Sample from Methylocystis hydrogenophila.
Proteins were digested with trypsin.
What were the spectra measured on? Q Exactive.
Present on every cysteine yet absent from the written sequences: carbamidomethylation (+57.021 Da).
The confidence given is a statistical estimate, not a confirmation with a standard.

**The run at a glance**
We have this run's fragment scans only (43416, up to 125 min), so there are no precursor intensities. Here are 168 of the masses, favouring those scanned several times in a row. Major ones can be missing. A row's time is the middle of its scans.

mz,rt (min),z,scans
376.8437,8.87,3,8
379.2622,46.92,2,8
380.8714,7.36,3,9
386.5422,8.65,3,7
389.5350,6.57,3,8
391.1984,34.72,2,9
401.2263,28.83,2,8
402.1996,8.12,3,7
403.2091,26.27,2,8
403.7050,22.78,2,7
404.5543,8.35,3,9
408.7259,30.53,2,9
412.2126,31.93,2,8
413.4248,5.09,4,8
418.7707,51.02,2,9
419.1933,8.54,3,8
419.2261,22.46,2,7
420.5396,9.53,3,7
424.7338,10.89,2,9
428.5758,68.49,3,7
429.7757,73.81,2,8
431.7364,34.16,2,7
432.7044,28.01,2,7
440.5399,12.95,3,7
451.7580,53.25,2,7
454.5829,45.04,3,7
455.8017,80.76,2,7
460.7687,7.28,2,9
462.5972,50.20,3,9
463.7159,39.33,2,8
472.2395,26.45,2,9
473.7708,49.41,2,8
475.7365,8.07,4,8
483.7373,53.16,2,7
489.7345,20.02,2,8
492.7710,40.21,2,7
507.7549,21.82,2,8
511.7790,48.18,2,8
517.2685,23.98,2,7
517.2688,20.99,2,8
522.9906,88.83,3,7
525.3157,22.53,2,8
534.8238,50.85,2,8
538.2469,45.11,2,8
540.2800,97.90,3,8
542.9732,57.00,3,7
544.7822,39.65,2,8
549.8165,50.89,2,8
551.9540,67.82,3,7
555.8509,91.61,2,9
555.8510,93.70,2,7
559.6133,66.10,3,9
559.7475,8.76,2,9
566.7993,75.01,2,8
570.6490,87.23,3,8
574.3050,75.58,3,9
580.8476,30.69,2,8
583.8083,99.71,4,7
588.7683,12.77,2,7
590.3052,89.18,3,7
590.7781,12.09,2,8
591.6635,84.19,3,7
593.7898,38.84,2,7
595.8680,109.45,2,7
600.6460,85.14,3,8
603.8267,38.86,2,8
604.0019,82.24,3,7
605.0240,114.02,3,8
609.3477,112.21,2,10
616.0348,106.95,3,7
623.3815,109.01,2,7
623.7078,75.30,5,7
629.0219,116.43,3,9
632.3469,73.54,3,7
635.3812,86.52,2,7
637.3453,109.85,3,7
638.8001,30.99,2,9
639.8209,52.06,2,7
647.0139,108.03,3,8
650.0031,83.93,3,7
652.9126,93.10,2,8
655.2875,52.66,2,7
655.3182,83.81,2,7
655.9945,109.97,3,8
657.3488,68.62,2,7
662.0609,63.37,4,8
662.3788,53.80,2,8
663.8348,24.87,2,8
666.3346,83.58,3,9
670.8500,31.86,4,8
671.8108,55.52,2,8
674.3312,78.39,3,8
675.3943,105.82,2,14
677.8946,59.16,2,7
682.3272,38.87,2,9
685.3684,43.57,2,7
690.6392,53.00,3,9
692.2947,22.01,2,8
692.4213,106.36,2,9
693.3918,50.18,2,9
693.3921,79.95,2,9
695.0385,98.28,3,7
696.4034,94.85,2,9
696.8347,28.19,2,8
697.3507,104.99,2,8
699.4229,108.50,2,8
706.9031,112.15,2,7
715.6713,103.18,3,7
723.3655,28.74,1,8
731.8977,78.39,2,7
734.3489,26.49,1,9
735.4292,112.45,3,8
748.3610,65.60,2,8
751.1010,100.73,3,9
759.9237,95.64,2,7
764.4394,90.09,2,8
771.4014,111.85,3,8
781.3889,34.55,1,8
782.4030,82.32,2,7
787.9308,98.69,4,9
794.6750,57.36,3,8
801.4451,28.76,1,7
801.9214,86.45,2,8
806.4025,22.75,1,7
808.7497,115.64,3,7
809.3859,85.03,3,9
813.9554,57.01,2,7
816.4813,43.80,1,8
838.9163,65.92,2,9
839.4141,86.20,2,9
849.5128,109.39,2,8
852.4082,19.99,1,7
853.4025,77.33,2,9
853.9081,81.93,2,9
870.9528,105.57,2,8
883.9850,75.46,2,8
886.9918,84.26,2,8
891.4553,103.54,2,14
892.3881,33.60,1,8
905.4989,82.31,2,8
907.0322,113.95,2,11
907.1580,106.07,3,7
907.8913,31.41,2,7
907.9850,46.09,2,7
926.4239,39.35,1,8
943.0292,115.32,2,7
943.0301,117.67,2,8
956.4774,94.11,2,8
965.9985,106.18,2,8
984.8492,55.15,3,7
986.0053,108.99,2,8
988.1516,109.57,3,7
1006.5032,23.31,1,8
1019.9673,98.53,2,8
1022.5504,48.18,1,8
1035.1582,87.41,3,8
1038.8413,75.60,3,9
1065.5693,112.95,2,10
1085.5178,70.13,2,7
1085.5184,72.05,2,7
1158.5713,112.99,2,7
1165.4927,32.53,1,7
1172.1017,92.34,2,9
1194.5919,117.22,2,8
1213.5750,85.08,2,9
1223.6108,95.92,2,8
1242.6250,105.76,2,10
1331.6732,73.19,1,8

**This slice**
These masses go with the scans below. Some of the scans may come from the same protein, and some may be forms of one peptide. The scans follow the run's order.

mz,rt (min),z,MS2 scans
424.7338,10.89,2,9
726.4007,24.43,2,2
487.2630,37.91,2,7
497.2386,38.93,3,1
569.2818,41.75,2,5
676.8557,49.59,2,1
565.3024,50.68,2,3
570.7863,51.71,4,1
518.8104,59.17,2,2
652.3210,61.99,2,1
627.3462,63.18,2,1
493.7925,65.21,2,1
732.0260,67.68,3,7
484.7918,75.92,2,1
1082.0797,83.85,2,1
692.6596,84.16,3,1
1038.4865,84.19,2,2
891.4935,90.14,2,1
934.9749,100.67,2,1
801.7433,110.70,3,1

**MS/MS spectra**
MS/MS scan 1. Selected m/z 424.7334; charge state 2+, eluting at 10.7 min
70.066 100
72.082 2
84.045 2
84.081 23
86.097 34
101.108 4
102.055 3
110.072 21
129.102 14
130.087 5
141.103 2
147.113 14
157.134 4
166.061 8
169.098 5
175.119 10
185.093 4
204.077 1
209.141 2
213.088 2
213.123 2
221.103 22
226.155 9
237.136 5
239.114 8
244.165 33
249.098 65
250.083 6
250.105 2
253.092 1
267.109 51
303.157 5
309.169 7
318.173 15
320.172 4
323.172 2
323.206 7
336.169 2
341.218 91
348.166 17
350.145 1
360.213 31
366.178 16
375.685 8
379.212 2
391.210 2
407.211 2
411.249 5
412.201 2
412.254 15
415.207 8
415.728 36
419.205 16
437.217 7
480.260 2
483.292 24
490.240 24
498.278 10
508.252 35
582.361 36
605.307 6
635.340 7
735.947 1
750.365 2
Call: EHVAAPPK (0.99)
Source protein: Copper resistance protein CopC (F7D13_15345, A0ABX6EKJ9, Methylocystis rosea)
Fragment assignments: 70.066: immonium P | 72.082: immonium V | 84.045: immonium E-H2O | 84.081: immonium K-NH3 | 101.108: immonium K | 102.055: a1 | 110.072: immonium H | 129.102: y1-H2O | 130.087: y1-NH3 | 141.103: internal-AP-CO | 147.113: y1 | 169.098: internal-AP | 209.141: internal-HV-CO | 226.155: y2-H2O | 237.136: internal-HV | 239.114: a2 | 244.165: y2 | 249.098: b2-H2O | 267.109: b2 | 303.157: b6++ | 323.206: y3-H2O | 341.218: y3 | 348.166: b3-H2O | 360.213: y7++ | 366.178: b3 | 379.212: internal-HVAA | 412.254: y4 | 415.728: p-H2O++ | 419.205: b4-H2O | 437.217: b4 | 480.260: a5 | 483.292: y5 | 490.240: b5-H2O | 508.252: b5 | 582.361: y6 | 605.307: b6

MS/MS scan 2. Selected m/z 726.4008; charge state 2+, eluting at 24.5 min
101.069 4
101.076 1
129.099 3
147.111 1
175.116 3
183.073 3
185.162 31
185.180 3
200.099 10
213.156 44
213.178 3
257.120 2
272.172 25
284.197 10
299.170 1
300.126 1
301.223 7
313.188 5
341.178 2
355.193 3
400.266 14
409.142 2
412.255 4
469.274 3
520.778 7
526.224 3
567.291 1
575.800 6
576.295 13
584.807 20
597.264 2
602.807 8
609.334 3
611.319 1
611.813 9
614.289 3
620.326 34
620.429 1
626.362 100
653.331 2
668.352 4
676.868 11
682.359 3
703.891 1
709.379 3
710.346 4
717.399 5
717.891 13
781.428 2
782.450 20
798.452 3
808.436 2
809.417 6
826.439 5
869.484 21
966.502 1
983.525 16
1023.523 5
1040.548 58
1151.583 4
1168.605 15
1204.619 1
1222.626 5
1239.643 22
Call: VLAQGNSAVPDKPR (0.99)
Source protein: Copper resistance protein CopC (F7D13_15345, A0ABX6EKJ9, Methylocystis rosea)
Fragment assignments: 272.172: y2 | 284.197: b3 | 313.188: internal-LAQ | 400.266: y3 | 412.255: b4 | 469.274: b5 | 520.778: y10++ | 575.800: y11-H2O++ | 576.295: y11-NH3++ | 584.807: y11++ | 611.319: y12-H2O++ | 611.813: y12-NH3++ | 620.326: y12++ | 653.331: b7-NH3 | 668.352: y13-NH3++ | 676.868: y13++ | 717.399: p-H2O++ | 717.891: p-NH3++ | 782.450: y7 | 869.484: y8 | 966.502: y9-NH3 | 983.525: y9 | 1023.523: y10-NH3 | 1040.548: y10 | 1151.583: y11-NH3 | 1168.605: y11 | 1222.626: y12-NH3 | 1239.643: y12

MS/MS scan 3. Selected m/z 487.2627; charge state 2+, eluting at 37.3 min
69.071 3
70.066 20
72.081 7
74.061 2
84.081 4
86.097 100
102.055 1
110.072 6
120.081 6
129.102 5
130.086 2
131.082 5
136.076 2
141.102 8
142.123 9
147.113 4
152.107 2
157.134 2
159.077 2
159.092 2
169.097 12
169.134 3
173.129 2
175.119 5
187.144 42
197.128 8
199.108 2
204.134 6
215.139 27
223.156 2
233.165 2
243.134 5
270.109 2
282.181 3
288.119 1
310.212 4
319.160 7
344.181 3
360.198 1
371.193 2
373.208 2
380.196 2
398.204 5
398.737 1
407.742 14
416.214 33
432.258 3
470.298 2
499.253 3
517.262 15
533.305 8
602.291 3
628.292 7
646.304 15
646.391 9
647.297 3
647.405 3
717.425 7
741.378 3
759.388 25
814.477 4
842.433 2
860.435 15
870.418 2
Call: ITIETPDGK (0.99)
Source protein: Copper resistance protein CopC (F7D13_15345, A0ABX6EKJ9, Methylocystis rosea)
Fragment assignments: 70.066: immonium P | 74.061: immonium T | 84.081: immonium K-NH3 | 86.097: immonium L/I | 102.055: immonium E | 129.102: y1-H2O | 130.086: y1-NH3 | 147.113: y1 | 187.144: a2 | 197.128: b2-H2O | 199.108: internal-TP | 204.134: y2 | 215.139: b2 | 243.134: internal-IE | 270.109: internal-PDG | 310.212: b3-H2O | 319.160: y3 | 344.181: internal-TIE | 371.193: y7-H2O++ | 380.196: y7++ | 398.204: y4-H2O | 416.214: y4 | 499.253: y5-H2O | 517.262: y5 | 628.292: y6-H2O | 646.304: y6 | 741.378: y7-H2O | 759.388: y7 | 842.433: y8-H2O | 860.435: y8

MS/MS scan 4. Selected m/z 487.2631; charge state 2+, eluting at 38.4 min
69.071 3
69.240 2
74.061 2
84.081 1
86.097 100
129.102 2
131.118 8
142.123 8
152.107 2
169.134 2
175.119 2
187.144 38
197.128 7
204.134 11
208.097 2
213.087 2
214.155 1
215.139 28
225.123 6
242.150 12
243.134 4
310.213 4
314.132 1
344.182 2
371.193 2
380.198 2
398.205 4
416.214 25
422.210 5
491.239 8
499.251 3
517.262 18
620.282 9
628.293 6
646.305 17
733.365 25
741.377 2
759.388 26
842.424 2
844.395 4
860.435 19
The same precursor as scan 3. Recurring here: that scan's b2, y2, y4, y5, y6, y7, y7++ and y8.
Call: ITIETPDGK (0.99)
Source protein: Copper resistance protein CopC (F7D13_15345, A0ABX6EKJ9, Methylocystis rosea)
Fragment assignments: 74.061: immonium T | 84.081: immonium K-NH3 | 86.097: immonium L/I | 129.102: y1-H2O | 187.144: a2 | 197.128: b2-H2O | 204.134: y2 | 213.087: internal-PD | 215.139: b2 | 225.123: internal-IE-H2O | 243.134: internal-IE | 310.213: b3-H2O | 344.182: internal-TIE | 371.193: y7-H2O++ | 380.198: y7++ | 398.205: y4-H2O | 416.214: y4 | 422.210: y8-NH3++ | 499.251: y5-H2O | 517.262: y5 | 628.293: y6-H2O | 646.305: y6 | 741.377: y7-H2O | 759.388: y7 | 842.424: y8-H2O | 860.435: y8

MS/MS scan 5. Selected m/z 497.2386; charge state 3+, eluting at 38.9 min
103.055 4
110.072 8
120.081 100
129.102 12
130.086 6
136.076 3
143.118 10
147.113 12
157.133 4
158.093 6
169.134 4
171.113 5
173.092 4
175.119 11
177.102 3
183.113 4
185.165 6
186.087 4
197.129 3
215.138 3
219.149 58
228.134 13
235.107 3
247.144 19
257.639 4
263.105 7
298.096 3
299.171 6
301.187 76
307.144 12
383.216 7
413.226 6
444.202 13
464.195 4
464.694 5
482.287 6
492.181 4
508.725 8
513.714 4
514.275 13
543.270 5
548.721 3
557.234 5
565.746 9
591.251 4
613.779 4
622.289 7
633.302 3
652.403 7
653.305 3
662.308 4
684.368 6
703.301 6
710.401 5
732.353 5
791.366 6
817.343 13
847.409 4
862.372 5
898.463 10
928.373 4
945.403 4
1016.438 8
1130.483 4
Call: FVINAQNCVHCK (0.99)
Source protein: Electron transfer flavoprotein-ubiquinone oxidoreductase (EHO51_09250, A0A3G8M707, Methylocystis rosea)
Fragment assignments: 110.072: immonium H | 120.081: immonium F | 129.102: y1-H2O | 130.086: y1-NH3 | 147.113: y1 | 158.093: internal-NA-CO | 186.087: internal-NA | 219.149: a2 | 228.134: internal-IN | 247.144: b2 | 298.096: internal-HC | 299.171: internal-INA | 307.144: y2 | 444.202: y3 | 464.694: y7-NH3++ | 508.725: y8++ | 543.270: y4 | 557.234: y9-NH3++ | 565.746: y9++ | 613.779: y10-NH3++ | 622.289: y10++ | 703.301: y5 | 817.343: y6 | 928.373: y7-NH3 | 945.403: y7 | 1016.438: y8 | 1130.483: y9

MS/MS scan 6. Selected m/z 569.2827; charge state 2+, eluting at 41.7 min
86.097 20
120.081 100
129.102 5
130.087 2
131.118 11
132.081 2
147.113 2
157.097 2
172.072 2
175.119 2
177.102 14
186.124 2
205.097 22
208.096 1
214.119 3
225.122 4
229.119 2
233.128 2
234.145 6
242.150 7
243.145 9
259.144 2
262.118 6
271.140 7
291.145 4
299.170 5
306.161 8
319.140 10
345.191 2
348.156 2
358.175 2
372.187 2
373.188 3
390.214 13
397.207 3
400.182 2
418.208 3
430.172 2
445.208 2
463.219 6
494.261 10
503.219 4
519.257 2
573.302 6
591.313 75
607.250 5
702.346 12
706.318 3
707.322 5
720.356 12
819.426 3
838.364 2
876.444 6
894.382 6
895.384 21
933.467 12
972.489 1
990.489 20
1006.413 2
Call: FGGGVEPPYSK (0.99)
Source protein: Copper resistance protein CopC (F7D13_15345, A0ABX6EKJ9, Methylocystis rosea)
Fragment assignments: 120.081: immonium F | 129.102: y1-H2O | 130.087: y1-NH3 | 147.113: y1 | 157.097: internal-GV | 172.072: internal-GGG | 177.102: a2 | 205.097: b2 | 214.119: internal-GGV | 229.119: internal-VE | 234.145: y2 | 262.118: b3 | 271.140: internal-GGGV | 291.145: a4 | 319.140: b4 | 348.156: internal-PYS | 358.175: internal-PPY | 390.214: a5 | 397.207: y3 | 418.208: b5 | 445.208: internal-PPYS | 494.261: y4 | 573.302: y5-H2O | 591.313: y5 | 702.346: y6-H2O | 720.356: y6 | 819.426: y7 | 876.444: y8 | 933.467: y9 | 990.489: y10

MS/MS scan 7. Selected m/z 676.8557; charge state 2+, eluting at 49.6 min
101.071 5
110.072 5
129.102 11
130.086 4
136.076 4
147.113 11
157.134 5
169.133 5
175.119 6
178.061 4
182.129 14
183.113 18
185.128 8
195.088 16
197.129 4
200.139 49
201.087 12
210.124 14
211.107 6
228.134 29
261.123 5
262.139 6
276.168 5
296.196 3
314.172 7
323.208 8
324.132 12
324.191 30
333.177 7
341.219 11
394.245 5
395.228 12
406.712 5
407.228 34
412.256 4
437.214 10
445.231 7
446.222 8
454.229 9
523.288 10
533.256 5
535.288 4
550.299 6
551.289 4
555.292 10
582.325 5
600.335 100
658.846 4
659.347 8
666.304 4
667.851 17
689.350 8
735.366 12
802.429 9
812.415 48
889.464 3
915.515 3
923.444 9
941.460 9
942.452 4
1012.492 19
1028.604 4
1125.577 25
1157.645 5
Call: QVLAEPDPGLADK (0.99)
Source protein: DUF4159 domain-containing protein (F7D13_00505, A0ABX6EF96, Methylocystis rosea)
Fragment assignments: 101.071: a1 | 129.102: y1-H2O | 130.086: y1-NH3 | 147.113: y1 | 157.134: internal-LA-CO | 185.128: internal-LA | 200.139: a2 | 201.087: internal-AE | 210.124: b2-H2O | 211.107: b2-NH3 | 228.134: b2 | 262.139: y2 | 314.172: internal-LAE | 323.208: b3-H2O | 324.191: b3-NH3 | 333.177: y3 | 341.219: b3 | 394.245: b4-H2O | 395.228: b4-NH3 | 406.712: y8++ | 412.256: b4 | 454.229: internal-PGLAD | 523.288: b5-H2O | 582.325: y6-H2O | 600.335: y6 | 667.851: p-H2O++ | 735.366: b7-H2O | 812.415: y8 | 923.444: y9-H2O | 941.460: y9 | 1012.492: y10 | 1125.577: y11

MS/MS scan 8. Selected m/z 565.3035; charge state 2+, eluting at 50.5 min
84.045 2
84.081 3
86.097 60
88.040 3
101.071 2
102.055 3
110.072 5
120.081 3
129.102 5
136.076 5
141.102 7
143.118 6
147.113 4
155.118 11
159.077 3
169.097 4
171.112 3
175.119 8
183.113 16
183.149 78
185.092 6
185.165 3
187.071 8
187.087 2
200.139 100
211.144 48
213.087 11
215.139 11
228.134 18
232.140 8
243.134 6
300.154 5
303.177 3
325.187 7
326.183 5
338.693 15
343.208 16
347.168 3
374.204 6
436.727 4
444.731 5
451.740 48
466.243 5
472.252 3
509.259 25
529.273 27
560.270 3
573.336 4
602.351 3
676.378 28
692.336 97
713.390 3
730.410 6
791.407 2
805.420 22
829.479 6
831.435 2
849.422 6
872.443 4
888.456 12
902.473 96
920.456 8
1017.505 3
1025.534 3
Call: NLPIYGEPAR (0.99)
Source protein: Electron transfer flavoprotein-ubiquinone oxidoreductase (EHO51_09250, A0A3G8M707, Methylocystis rosea)
Fragment assignments: 84.045: immonium E-H2O | 86.097: immonium L/I | 102.055: immonium E | 136.076: immonium Y | 141.102: internal-PA-CO | 159.077: internal-GE-CO | 169.097: internal-PA | 175.119: y1 | 187.071: internal-GE | 200.139: a2 | 228.134: b2 | 325.187: b3 | 326.183: y3-NH3 | 343.208: y3 | 451.740: y8++ | 472.252: y4 | 529.273: y5 | 560.270: internal-PIYGE | 692.336: y6 | 805.420: y7 | 902.473: y8
Probably co-isolated: IPAGGQFLDGR (2+), giving 211.144: b2 | 232.140: y2 | 347.168: y3 | 849.422: y8 | 920.456: y9 | 1017.505: y10

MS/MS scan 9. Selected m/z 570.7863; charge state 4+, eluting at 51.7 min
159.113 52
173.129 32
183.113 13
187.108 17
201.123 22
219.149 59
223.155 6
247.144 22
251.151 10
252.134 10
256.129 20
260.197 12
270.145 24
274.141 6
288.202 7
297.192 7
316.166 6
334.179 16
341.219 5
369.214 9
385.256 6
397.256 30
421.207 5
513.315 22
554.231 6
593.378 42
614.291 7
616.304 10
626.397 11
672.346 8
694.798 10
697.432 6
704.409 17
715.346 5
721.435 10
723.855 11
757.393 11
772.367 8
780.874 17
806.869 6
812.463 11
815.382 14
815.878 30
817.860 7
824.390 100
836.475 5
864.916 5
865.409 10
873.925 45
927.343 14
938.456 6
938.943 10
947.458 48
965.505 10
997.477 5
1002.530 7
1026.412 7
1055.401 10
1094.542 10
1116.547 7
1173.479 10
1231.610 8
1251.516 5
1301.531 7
Call: LSSVFVSNTNHEEDQPVHLK (0.99)
Source protein: Electron transfer flavoprotein-ubiquinone oxidoreductase (EHO51_09250, A0A3G8M707, Methylocystis rosea)
Fragment assignments: 159.113: internal-SV-CO | 173.129: a2 | 183.113: b2-H2O | 187.108: internal-SV | 201.123: b2 | 219.149: internal-VF-CO | 223.155: internal-HL-CO | 247.144: internal-VF | 251.151: internal-HL | 256.129: internal-SSV-H2O | 260.197: y2 | 270.145: b3-H2O | 274.141: internal-SSV | 297.192: y5++ | 316.166: internal-SVF-H2O | 334.179: internal-SVF | 369.214: b4-H2O | 397.256: y3 | 421.207: internal-SSVF | 593.378: y5 | 616.304: y10++ | 704.409: y6-NH3 | 715.346: y12-NH3++ | 721.435: y6 | 723.855: y12++ | 772.367: y13-NH3++ | 780.874: y13++ | 815.382: y14-H2O++ | 815.878: y14-NH3++ | 824.390: y14++ | 864.916: y15-H2O++ | 865.409: y15-NH3++ | 873.925: y15++ | 938.456: y16-H2O++ | 938.943: y16-NH3++ | 947.458: y16++ | 965.505: y8 | 1094.542: y9 | 1231.610: y10

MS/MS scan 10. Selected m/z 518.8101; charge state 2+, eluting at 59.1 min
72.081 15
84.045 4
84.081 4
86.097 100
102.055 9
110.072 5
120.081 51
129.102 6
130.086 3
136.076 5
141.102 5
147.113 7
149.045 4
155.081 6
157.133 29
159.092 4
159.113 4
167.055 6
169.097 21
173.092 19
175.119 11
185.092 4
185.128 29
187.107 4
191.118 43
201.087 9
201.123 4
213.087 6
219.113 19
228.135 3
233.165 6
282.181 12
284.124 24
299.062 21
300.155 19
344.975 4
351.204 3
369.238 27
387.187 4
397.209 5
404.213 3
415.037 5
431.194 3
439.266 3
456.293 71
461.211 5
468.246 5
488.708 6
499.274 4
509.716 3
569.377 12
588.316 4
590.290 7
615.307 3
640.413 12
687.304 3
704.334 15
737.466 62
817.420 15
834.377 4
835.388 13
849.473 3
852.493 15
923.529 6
Call: LADPAIPIAR (0.99)
Source protein: Electron transfer flavoprotein-ubiquinone oxidoreductase (EHO51_09250, A0A3G8M707, Methylocystis rosea)
Fragment assignments: 86.097: immonium L/I | 141.102: internal-PA-CO | 157.133: a2 | 169.097: internal-PA | 175.119: y1 | 185.092: internal-DP-CO | 185.128: b2 | 213.087: internal-DP | 282.181: internal-PAI | 284.124: internal-ADP | 300.155: b3 | 369.238: y7++ | 397.209: b4 | 439.266: y4-NH3 | 456.293: y4 | 468.246: b5 | 569.377: y5 | 640.413: y6 | 737.466: y7 | 852.493: y8 | 923.529: y9

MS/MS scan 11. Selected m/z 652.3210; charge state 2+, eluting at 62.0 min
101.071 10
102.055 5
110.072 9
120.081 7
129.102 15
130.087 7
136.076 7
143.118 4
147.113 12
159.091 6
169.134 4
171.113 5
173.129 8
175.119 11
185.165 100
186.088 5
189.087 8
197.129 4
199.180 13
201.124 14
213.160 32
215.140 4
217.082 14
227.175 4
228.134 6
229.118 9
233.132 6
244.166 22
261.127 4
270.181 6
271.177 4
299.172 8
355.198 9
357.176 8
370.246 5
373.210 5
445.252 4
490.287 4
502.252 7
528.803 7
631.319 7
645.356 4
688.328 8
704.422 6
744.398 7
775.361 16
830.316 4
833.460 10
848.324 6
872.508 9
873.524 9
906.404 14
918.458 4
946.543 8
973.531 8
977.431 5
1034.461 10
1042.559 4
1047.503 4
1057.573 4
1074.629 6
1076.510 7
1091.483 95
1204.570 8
Call: VLGGAMSWEEPK (0.99)
Source protein: DUF4159 domain-containing protein (F7D13_00505, A0ABX6EF96, Methylocystis rosea)
Fragment assignments: 102.055: immonium E | 129.102: y1-H2O | 130.087: y1-NH3 | 143.118: internal-LG-CO | 147.113: y1 | 159.091: immonium W | 171.113: internal-LG | 185.165: a2 | 186.088: internal-GGA | 213.160: b2 | 228.134: internal-LGG | 244.166: y2 | 270.181: b3 | 299.172: internal-LGGA | 355.198: y3-H2O | 373.210: y3 | 502.252: y4 | 688.328: y5 | 775.361: y6 | 906.404: y7 | 977.431: y8 | 1034.461: y9 | 1091.483: y10 | 1204.570: y11

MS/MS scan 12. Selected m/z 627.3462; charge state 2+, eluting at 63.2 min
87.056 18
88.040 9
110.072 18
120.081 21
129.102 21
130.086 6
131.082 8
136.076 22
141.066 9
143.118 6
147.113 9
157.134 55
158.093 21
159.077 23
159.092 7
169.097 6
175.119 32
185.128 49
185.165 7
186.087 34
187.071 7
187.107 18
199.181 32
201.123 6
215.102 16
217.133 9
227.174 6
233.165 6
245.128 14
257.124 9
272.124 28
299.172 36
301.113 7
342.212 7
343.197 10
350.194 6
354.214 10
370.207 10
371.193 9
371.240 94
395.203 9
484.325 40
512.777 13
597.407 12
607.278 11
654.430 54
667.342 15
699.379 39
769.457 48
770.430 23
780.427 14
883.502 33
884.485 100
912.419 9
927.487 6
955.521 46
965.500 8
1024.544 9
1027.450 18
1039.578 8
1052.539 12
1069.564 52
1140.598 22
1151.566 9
Call: LANADDGLLPVR (0.99)
Source protein: DUF4159 domain-containing protein (F7D13_00505, A0ABX6EF96, Methylocystis rosea)
Fragment assignments: 87.056: immonium N | 88.040: immonium D | 157.134: a2 | 158.093: y1-NH3 | 159.077: internal-AD-CO | 175.119: y1 | 185.128: b2 | 186.087: internal-AN | 187.071: internal-AD | 199.181: internal-LL-CO | 227.174: internal-LL | 257.124: internal-ANA | 299.172: b3 | 301.113: internal-NAD | 342.212: a4 | 354.214: y3-NH3 | 370.207: b4 | 371.240: y3 | 484.325: y4 | 597.407: y5 | 654.430: y6 | 769.457: y7 | 884.485: y8 | 955.521: y9 | 1052.539: y10-NH3 | 1069.564: y10 | 1140.598: y11

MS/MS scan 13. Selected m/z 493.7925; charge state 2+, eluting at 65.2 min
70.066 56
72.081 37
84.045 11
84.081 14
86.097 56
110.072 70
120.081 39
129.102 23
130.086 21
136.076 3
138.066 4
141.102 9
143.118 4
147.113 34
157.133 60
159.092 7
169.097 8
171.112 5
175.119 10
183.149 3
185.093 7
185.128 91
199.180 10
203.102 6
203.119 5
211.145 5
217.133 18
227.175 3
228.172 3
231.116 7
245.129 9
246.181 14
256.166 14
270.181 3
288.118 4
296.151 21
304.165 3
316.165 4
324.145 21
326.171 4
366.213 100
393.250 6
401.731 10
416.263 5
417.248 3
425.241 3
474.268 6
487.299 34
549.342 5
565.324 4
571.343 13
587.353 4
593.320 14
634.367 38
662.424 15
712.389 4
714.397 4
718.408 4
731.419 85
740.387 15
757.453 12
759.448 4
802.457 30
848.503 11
Call: ALAPFAQIR (0.75); or ALAPFAQLR (0.20)
Source protein: DUF4159 domain-containing protein (F7D13_00505, A0ABX6EF96, Methylocystis rosea)
Fragment assignments for the first candidate: 70.066: immonium P | 84.045: immonium Q-NH3 | 86.097: immonium L/I | 120.081: immonium F | 141.102: internal-AP-CO | 157.133: a2 | 169.097: internal-AP | 175.119: y1 | 185.128: b2 | 217.133: internal-PF-CO | 228.172: a3 | 245.129: internal-PF | 256.166: b3 | 316.165: internal-APF | 366.213: y6++ | 401.731: y7++ | 416.263: y3 | 487.299: y4 | 634.367: y5 | 714.397: y6-NH3 | 731.419: y6 | 802.457: y7

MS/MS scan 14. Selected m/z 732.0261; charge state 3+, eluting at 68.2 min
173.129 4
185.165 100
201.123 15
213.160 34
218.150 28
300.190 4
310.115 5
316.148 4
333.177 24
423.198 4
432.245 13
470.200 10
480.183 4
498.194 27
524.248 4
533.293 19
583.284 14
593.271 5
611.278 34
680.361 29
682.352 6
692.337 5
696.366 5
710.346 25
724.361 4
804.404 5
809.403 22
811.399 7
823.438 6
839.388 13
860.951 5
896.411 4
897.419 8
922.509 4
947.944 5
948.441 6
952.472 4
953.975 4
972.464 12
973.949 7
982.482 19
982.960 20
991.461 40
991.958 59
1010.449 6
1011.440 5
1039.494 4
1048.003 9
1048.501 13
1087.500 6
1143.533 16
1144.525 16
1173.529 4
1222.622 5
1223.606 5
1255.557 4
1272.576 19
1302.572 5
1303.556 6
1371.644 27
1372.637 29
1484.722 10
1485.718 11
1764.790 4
Call: VLSTDGHIVEGNYEFTVDAK (0.99)
Source protein: Copper resistance protein CopC (F7D13_15345, A0ABX6EKJ9, Methylocystis rosea)
Fragment assignments: 185.165: a2 | 201.123: y2-NH3 | 213.160: b2 | 218.150: y2 | 300.190: b3 | 310.115: internal-DGH | 316.148: y3-NH3 | 333.177: y3 | 423.198: internal-DGHI | 432.245: y4 | 533.293: y5 | 680.361: y6 | 682.352: a7 | 692.337: b7-H2O | 710.346: b7 | 809.403: y7 | 811.399: y14++ | 823.438: b8 | 897.419: y16++ | 947.944: y17++ | 948.441: y17++ isotope | 972.464: y8 | 991.461: y18++ | 991.958: y18++ isotope | 1039.494: y19-NH3++ | 1048.003: y19++ | 1048.501: y19++ isotope | 1143.533: y10 | 1255.557: y11-NH3 | 1272.576: y11 | 1371.644: y12 | 1372.637: y12 isotope | 1484.722: y13 | 1485.718: y13 isotope

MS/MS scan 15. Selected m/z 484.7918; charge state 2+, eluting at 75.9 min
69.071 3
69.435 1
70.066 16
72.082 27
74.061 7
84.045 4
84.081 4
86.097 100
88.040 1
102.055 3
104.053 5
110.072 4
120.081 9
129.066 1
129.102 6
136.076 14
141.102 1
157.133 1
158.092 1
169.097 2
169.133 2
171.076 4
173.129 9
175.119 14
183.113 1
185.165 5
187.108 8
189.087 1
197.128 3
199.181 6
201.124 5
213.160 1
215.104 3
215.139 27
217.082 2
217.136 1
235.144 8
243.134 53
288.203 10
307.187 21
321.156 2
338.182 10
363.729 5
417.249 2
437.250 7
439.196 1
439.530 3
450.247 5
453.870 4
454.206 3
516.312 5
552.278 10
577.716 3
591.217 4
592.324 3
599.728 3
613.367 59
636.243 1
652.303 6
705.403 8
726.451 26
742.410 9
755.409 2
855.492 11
Call: IELPVELR (0.99)
Source protein: DUF4159 domain-containing protein (F7D13_00505, A0ABX6EF96, Methylocystis rosea)
Fragment assignments: 70.066: immonium P | 72.082: immonium V | 84.045: immonium E-H2O | 86.097: immonium L/I | 102.055: immonium E | 158.092: y1-NH3 | 169.133: internal-PV-CO | 175.119: y1 | 197.128: internal-PV | 215.139: a2 | 243.134: b2 | 288.203: y2 | 307.187: y5++ | 363.729: y6++ | 417.249: y3 | 516.312: y4 | 613.367: y5 | 726.451: y6 | 855.492: y7

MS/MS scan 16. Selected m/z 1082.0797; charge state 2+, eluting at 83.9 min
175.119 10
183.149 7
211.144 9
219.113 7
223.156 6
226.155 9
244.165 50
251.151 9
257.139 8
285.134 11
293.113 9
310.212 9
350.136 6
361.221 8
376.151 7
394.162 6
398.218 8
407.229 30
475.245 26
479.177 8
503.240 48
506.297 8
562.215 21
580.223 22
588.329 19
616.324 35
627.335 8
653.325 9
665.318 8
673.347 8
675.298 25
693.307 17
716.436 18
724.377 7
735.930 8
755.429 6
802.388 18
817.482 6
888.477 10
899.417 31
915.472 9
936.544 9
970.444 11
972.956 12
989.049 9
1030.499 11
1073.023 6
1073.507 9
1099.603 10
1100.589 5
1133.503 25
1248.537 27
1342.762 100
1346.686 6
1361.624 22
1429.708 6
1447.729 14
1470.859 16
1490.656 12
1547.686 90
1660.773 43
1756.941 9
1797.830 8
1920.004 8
Call: ADYETLKPLSEVTPIVYPK (0.99)
Source protein: Electron transfer flavoprotein-ubiquinone oxidoreductase (EHO51_09250, A0A3G8M707, Methylocystis rosea)
Fragment assignments: 226.155: y2-H2O | 244.165: y2 | 310.212: internal-PIV | 350.136: b3 | 376.151: internal-YET-H2O | 394.162: internal-YET | 407.229: y3 | 479.177: b4 | 506.297: y4 | 562.215: b5-H2O | 580.223: b5 | 627.335: internal-PLSEVT | 665.318: a6 | 675.298: b6-H2O | 693.307: b6 | 716.436: y6 | 724.377: b13++ | 735.930: y13++ | 817.482: y7 | 989.049: y17++ | 1342.762: y12 | 1346.686: b12 | 1429.708: b13-H2O | 1447.729: b13 | 1470.859: y13 | 1756.941: b16 | 1920.004: b17

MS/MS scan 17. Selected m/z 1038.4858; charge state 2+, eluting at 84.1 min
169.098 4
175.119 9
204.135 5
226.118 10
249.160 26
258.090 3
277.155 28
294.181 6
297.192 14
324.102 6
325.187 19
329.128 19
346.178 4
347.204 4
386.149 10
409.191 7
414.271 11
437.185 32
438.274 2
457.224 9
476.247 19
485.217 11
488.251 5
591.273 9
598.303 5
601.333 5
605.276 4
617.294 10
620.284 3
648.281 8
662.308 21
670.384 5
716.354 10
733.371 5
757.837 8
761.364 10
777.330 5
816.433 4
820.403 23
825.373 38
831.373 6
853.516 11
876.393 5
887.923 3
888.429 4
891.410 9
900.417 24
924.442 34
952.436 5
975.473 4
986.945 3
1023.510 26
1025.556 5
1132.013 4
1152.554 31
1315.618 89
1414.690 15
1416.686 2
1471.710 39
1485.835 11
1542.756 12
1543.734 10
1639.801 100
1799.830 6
Call: LYCPAGVYEVVYADEATR (0.99)
Source protein: Electron transfer flavoprotein-ubiquinone oxidoreductase (EHO51_09250, A0A3G8M707, Methylocystis rosea)
Fragment assignments: 169.098: internal-PA | 175.119: y1 | 226.118: internal-PAG | 249.160: a2 | 258.090: internal-CP | 277.155: b2 | 324.102: internal-YC | 325.187: internal-PAGV | 329.128: internal-CPA | 347.204: y3 | 386.149: internal-CPAG | 409.191: a3 | 437.185: b3 | 476.247: y4 | 488.251: internal-PAGVY | 591.273: y5 | 605.276: b5 | 617.294: internal-PAGVYE | 733.371: a7 | 761.364: b7 | 820.403: y15++ | 825.373: y7 | 891.410: y16-H2O++ | 900.417: y16++ | 924.442: b8 | 1023.510: y9 | 1152.554: b10 | 1315.618: y11 | 1414.690: b12 | 1471.710: y13 | 1542.756: y14 | 1639.801: y15 | 1799.830: y16

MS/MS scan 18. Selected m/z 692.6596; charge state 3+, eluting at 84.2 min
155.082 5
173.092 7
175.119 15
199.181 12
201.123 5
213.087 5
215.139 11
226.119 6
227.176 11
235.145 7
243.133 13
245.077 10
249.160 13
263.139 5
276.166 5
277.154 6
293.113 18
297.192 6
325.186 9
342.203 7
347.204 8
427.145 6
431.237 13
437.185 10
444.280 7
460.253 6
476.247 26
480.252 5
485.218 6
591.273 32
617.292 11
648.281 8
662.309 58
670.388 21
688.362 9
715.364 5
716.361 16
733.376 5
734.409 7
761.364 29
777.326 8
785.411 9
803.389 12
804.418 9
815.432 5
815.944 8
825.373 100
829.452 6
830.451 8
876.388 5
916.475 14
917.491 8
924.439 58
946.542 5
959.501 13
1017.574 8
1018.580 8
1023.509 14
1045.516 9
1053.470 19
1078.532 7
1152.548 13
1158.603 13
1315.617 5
Same neutral mass as scan 17, at another charge and at about the same time. Shared peaks include scan 17's b10, y1, y3, y4, y5, y7, y9 and y11.
Call: LYCPAGVYEVVYADEATR (0.99)
Source protein: Electron transfer flavoprotein-ubiquinone oxidoreductase (EHO51_09250, A0A3G8M707, Methylocystis rosea)
Fragment assignments: 155.082: internal-AT-H2O | 173.092: internal-AT | 175.119: y1 | 226.119: internal-PAG | 235.145: internal-VY-CO | 245.077: internal-DE | 249.160: a2 | 263.139: internal-VY | 276.166: y2 | 277.154: b2 | 293.113: internal-YE | 325.186: internal-PAGV | 347.204: y3 | 437.185: b3 | 476.247: y4 | 591.273: y5 | 617.292: internal-PAGVYE | 733.376: a7 | 761.364: b7 | 825.373: y7 | 1023.509: y9 | 1053.470: b9 | 1152.548: b10 | 1315.617: y11

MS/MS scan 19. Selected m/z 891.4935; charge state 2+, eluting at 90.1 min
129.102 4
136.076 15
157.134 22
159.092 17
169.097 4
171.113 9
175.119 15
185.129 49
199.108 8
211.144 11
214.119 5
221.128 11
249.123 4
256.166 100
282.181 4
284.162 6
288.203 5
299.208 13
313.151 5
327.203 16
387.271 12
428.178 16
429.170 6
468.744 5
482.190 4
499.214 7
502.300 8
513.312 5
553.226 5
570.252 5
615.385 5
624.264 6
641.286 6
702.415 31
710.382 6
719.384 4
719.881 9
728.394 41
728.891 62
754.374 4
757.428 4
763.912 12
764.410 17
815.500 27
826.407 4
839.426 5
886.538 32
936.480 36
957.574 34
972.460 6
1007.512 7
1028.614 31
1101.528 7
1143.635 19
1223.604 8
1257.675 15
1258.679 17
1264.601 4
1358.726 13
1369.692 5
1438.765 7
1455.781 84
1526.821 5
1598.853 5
Call: no confident match

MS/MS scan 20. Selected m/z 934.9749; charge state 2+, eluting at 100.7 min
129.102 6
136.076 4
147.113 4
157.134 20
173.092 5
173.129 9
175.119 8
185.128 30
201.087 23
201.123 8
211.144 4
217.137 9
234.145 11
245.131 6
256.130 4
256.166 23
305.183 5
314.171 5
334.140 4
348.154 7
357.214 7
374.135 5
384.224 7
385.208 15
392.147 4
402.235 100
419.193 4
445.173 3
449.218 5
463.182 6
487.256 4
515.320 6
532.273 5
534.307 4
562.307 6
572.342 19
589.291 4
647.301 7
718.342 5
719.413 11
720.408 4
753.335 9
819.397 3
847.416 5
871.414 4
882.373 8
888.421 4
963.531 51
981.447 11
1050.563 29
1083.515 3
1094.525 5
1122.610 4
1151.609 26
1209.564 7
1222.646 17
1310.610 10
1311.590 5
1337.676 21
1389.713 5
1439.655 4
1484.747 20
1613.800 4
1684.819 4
Call: ALAEFDATSPFFGLPASK (0.99)
Source protein: DUF4159 domain-containing protein (F7D13_00505, A0ABX6EF96, Methylocystis rosea)
Fragment assignments: 129.102: y1-H2O | 147.113: y1 | 157.134: a2 | 173.092: internal-AT | 185.128: b2 | 201.087: internal-AE | 211.144: internal-LP | 234.145: y2 | 245.131: internal-PF | 256.130: internal-PAS | 256.166: b3 | 305.183: y3 | 314.171: internal-LAE | 334.140: internal-FDA | 348.154: internal-AEF | 357.214: a4 | 374.135: internal-EFD-H2O | 384.224: y4-H2O | 385.208: b4 | 392.147: internal-EFD | 402.235: y4 | 449.218: internal-PFFG | 463.182: internal-AEFD | 515.320: y5 | 532.273: b5 | 562.307: internal-PFFGL | 572.342: y6 | 647.301: b6 | 718.342: b7 | 719.413: y7 | 819.397: b8 | 963.531: y9 | 1050.563: y10 | 1151.609: y11 | 1222.646: y12 | 1337.676: y13 | 1484.747: y14 | 1613.800: y15 | 1684.819: y16

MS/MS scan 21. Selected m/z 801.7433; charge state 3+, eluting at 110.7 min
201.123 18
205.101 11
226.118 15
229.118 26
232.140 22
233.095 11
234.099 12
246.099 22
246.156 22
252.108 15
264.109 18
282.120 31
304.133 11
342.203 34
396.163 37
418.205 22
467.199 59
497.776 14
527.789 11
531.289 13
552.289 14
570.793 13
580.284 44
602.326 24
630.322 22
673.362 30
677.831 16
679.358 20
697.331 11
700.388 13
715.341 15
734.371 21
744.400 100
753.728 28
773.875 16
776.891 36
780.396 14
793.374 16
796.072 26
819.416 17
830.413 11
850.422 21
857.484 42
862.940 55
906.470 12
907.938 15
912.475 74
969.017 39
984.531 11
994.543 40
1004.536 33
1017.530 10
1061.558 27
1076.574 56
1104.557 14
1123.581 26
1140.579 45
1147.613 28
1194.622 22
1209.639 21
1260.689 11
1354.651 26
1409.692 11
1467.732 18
Call: unidentified

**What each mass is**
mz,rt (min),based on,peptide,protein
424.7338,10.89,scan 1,EHVAAPPK,Copper resistance protein CopC (A0ABX6EKJ9)
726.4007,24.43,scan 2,VLAQGNSAVPDKPR,Copper resistance protein CopC (A0ABX6EKJ9)
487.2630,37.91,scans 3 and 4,ITIETPDGK,Copper resistance protein CopC (A0ABX6EKJ9)
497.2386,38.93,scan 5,FVINAQNCVHCK,Electron transfer flavoprotein-ubiquinone oxidoreductase (A0A3G8M707)
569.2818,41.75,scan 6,FGGGVEPPYSK,Copper resistance protein CopC (A0ABX6EKJ9)
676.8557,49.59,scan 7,QVLAEPDPGLADK,DUF4159 domain-containing protein (A0ABX6EF96)
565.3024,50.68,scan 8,NLPIYGEPAR,Electron transfer flavoprotein-ubiquinone oxidoreductase (A0A3G8M707)
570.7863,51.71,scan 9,LSSVFVSNTNHEEDQPVHLK,Electron transfer flavoprotein-ubiquinone oxidoreductase (A0A3G8M707)
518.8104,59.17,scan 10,LADPAIPIAR,Electron transfer flavoprotein-ubiquinone oxidoreductase (A0A3G8M707)
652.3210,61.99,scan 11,VLGGAMSWEEPK,DUF4159 domain-containing protein (A0ABX6EF96)
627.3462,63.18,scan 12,LANADDGLLPVR,DUF4159 domain-containing protein (A0ABX6EF96)
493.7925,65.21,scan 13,ALAPFAQIR (I or L uncertain),DUF4159 domain-containing protein (A0ABX6EF96)
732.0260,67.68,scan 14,VLSTDGHIVEGNYEFTVDAK,Copper resistance protein CopC (A0ABX6EKJ9)
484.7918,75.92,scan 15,IELPVELR,DUF4159 domain-containing protein (A0ABX6EF96)
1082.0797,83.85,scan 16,ADYETLKPLSEVTPIVYPK,Electron transfer flavoprotein-ubiquinone oxidoreductase (A0A3G8M707)
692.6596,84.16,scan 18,LYCPAGVYEVVYADEATR,Electron transfer flavoprotein-ubiquinone oxidoreductase (A0A3G8M707)
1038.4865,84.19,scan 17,LYCPAGVYEVVYADEATR,Electron transfer flavoprotein-ubiquinone oxidoreductase (A0A3G8M707)
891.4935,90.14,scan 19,unassigned,-
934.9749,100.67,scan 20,ALAEFDATSPFFGLPASK,DUF4159 domain-containing protein (A0ABX6EF96)
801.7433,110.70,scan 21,unassigned,-

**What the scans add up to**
- Scans 1, 2, 3, 4, 6 and 14: 5 peptides of Copper resistance protein CopC (F7D13_15345, A0ABX6EKJ9, Methylocystis rosea). These scans cover residues 55-62, 68-101 and 121-140 of its 140 residues.
- Scans 5, 8, 9, 10, 16, 17 and 18: 6 peptides of Electron transfer flavoprotein-ubiquinone oxidoreductase (EHO51_09250, A0A3G8M707, Methylocystis rosea). These scans cover residues 430-448, 458-515 and 520-531 of its 558 residues.
- Scans 7, 11, 12, 13, 15 and 20: 6 peptides of DUF4159 domain-containing protein (F7D13_00505, A0ABX6EF96, Methylocystis rosea). These scans cover residues 270-277, 330-338, 393-404, 411-440 and 447-459 of its 923 residues.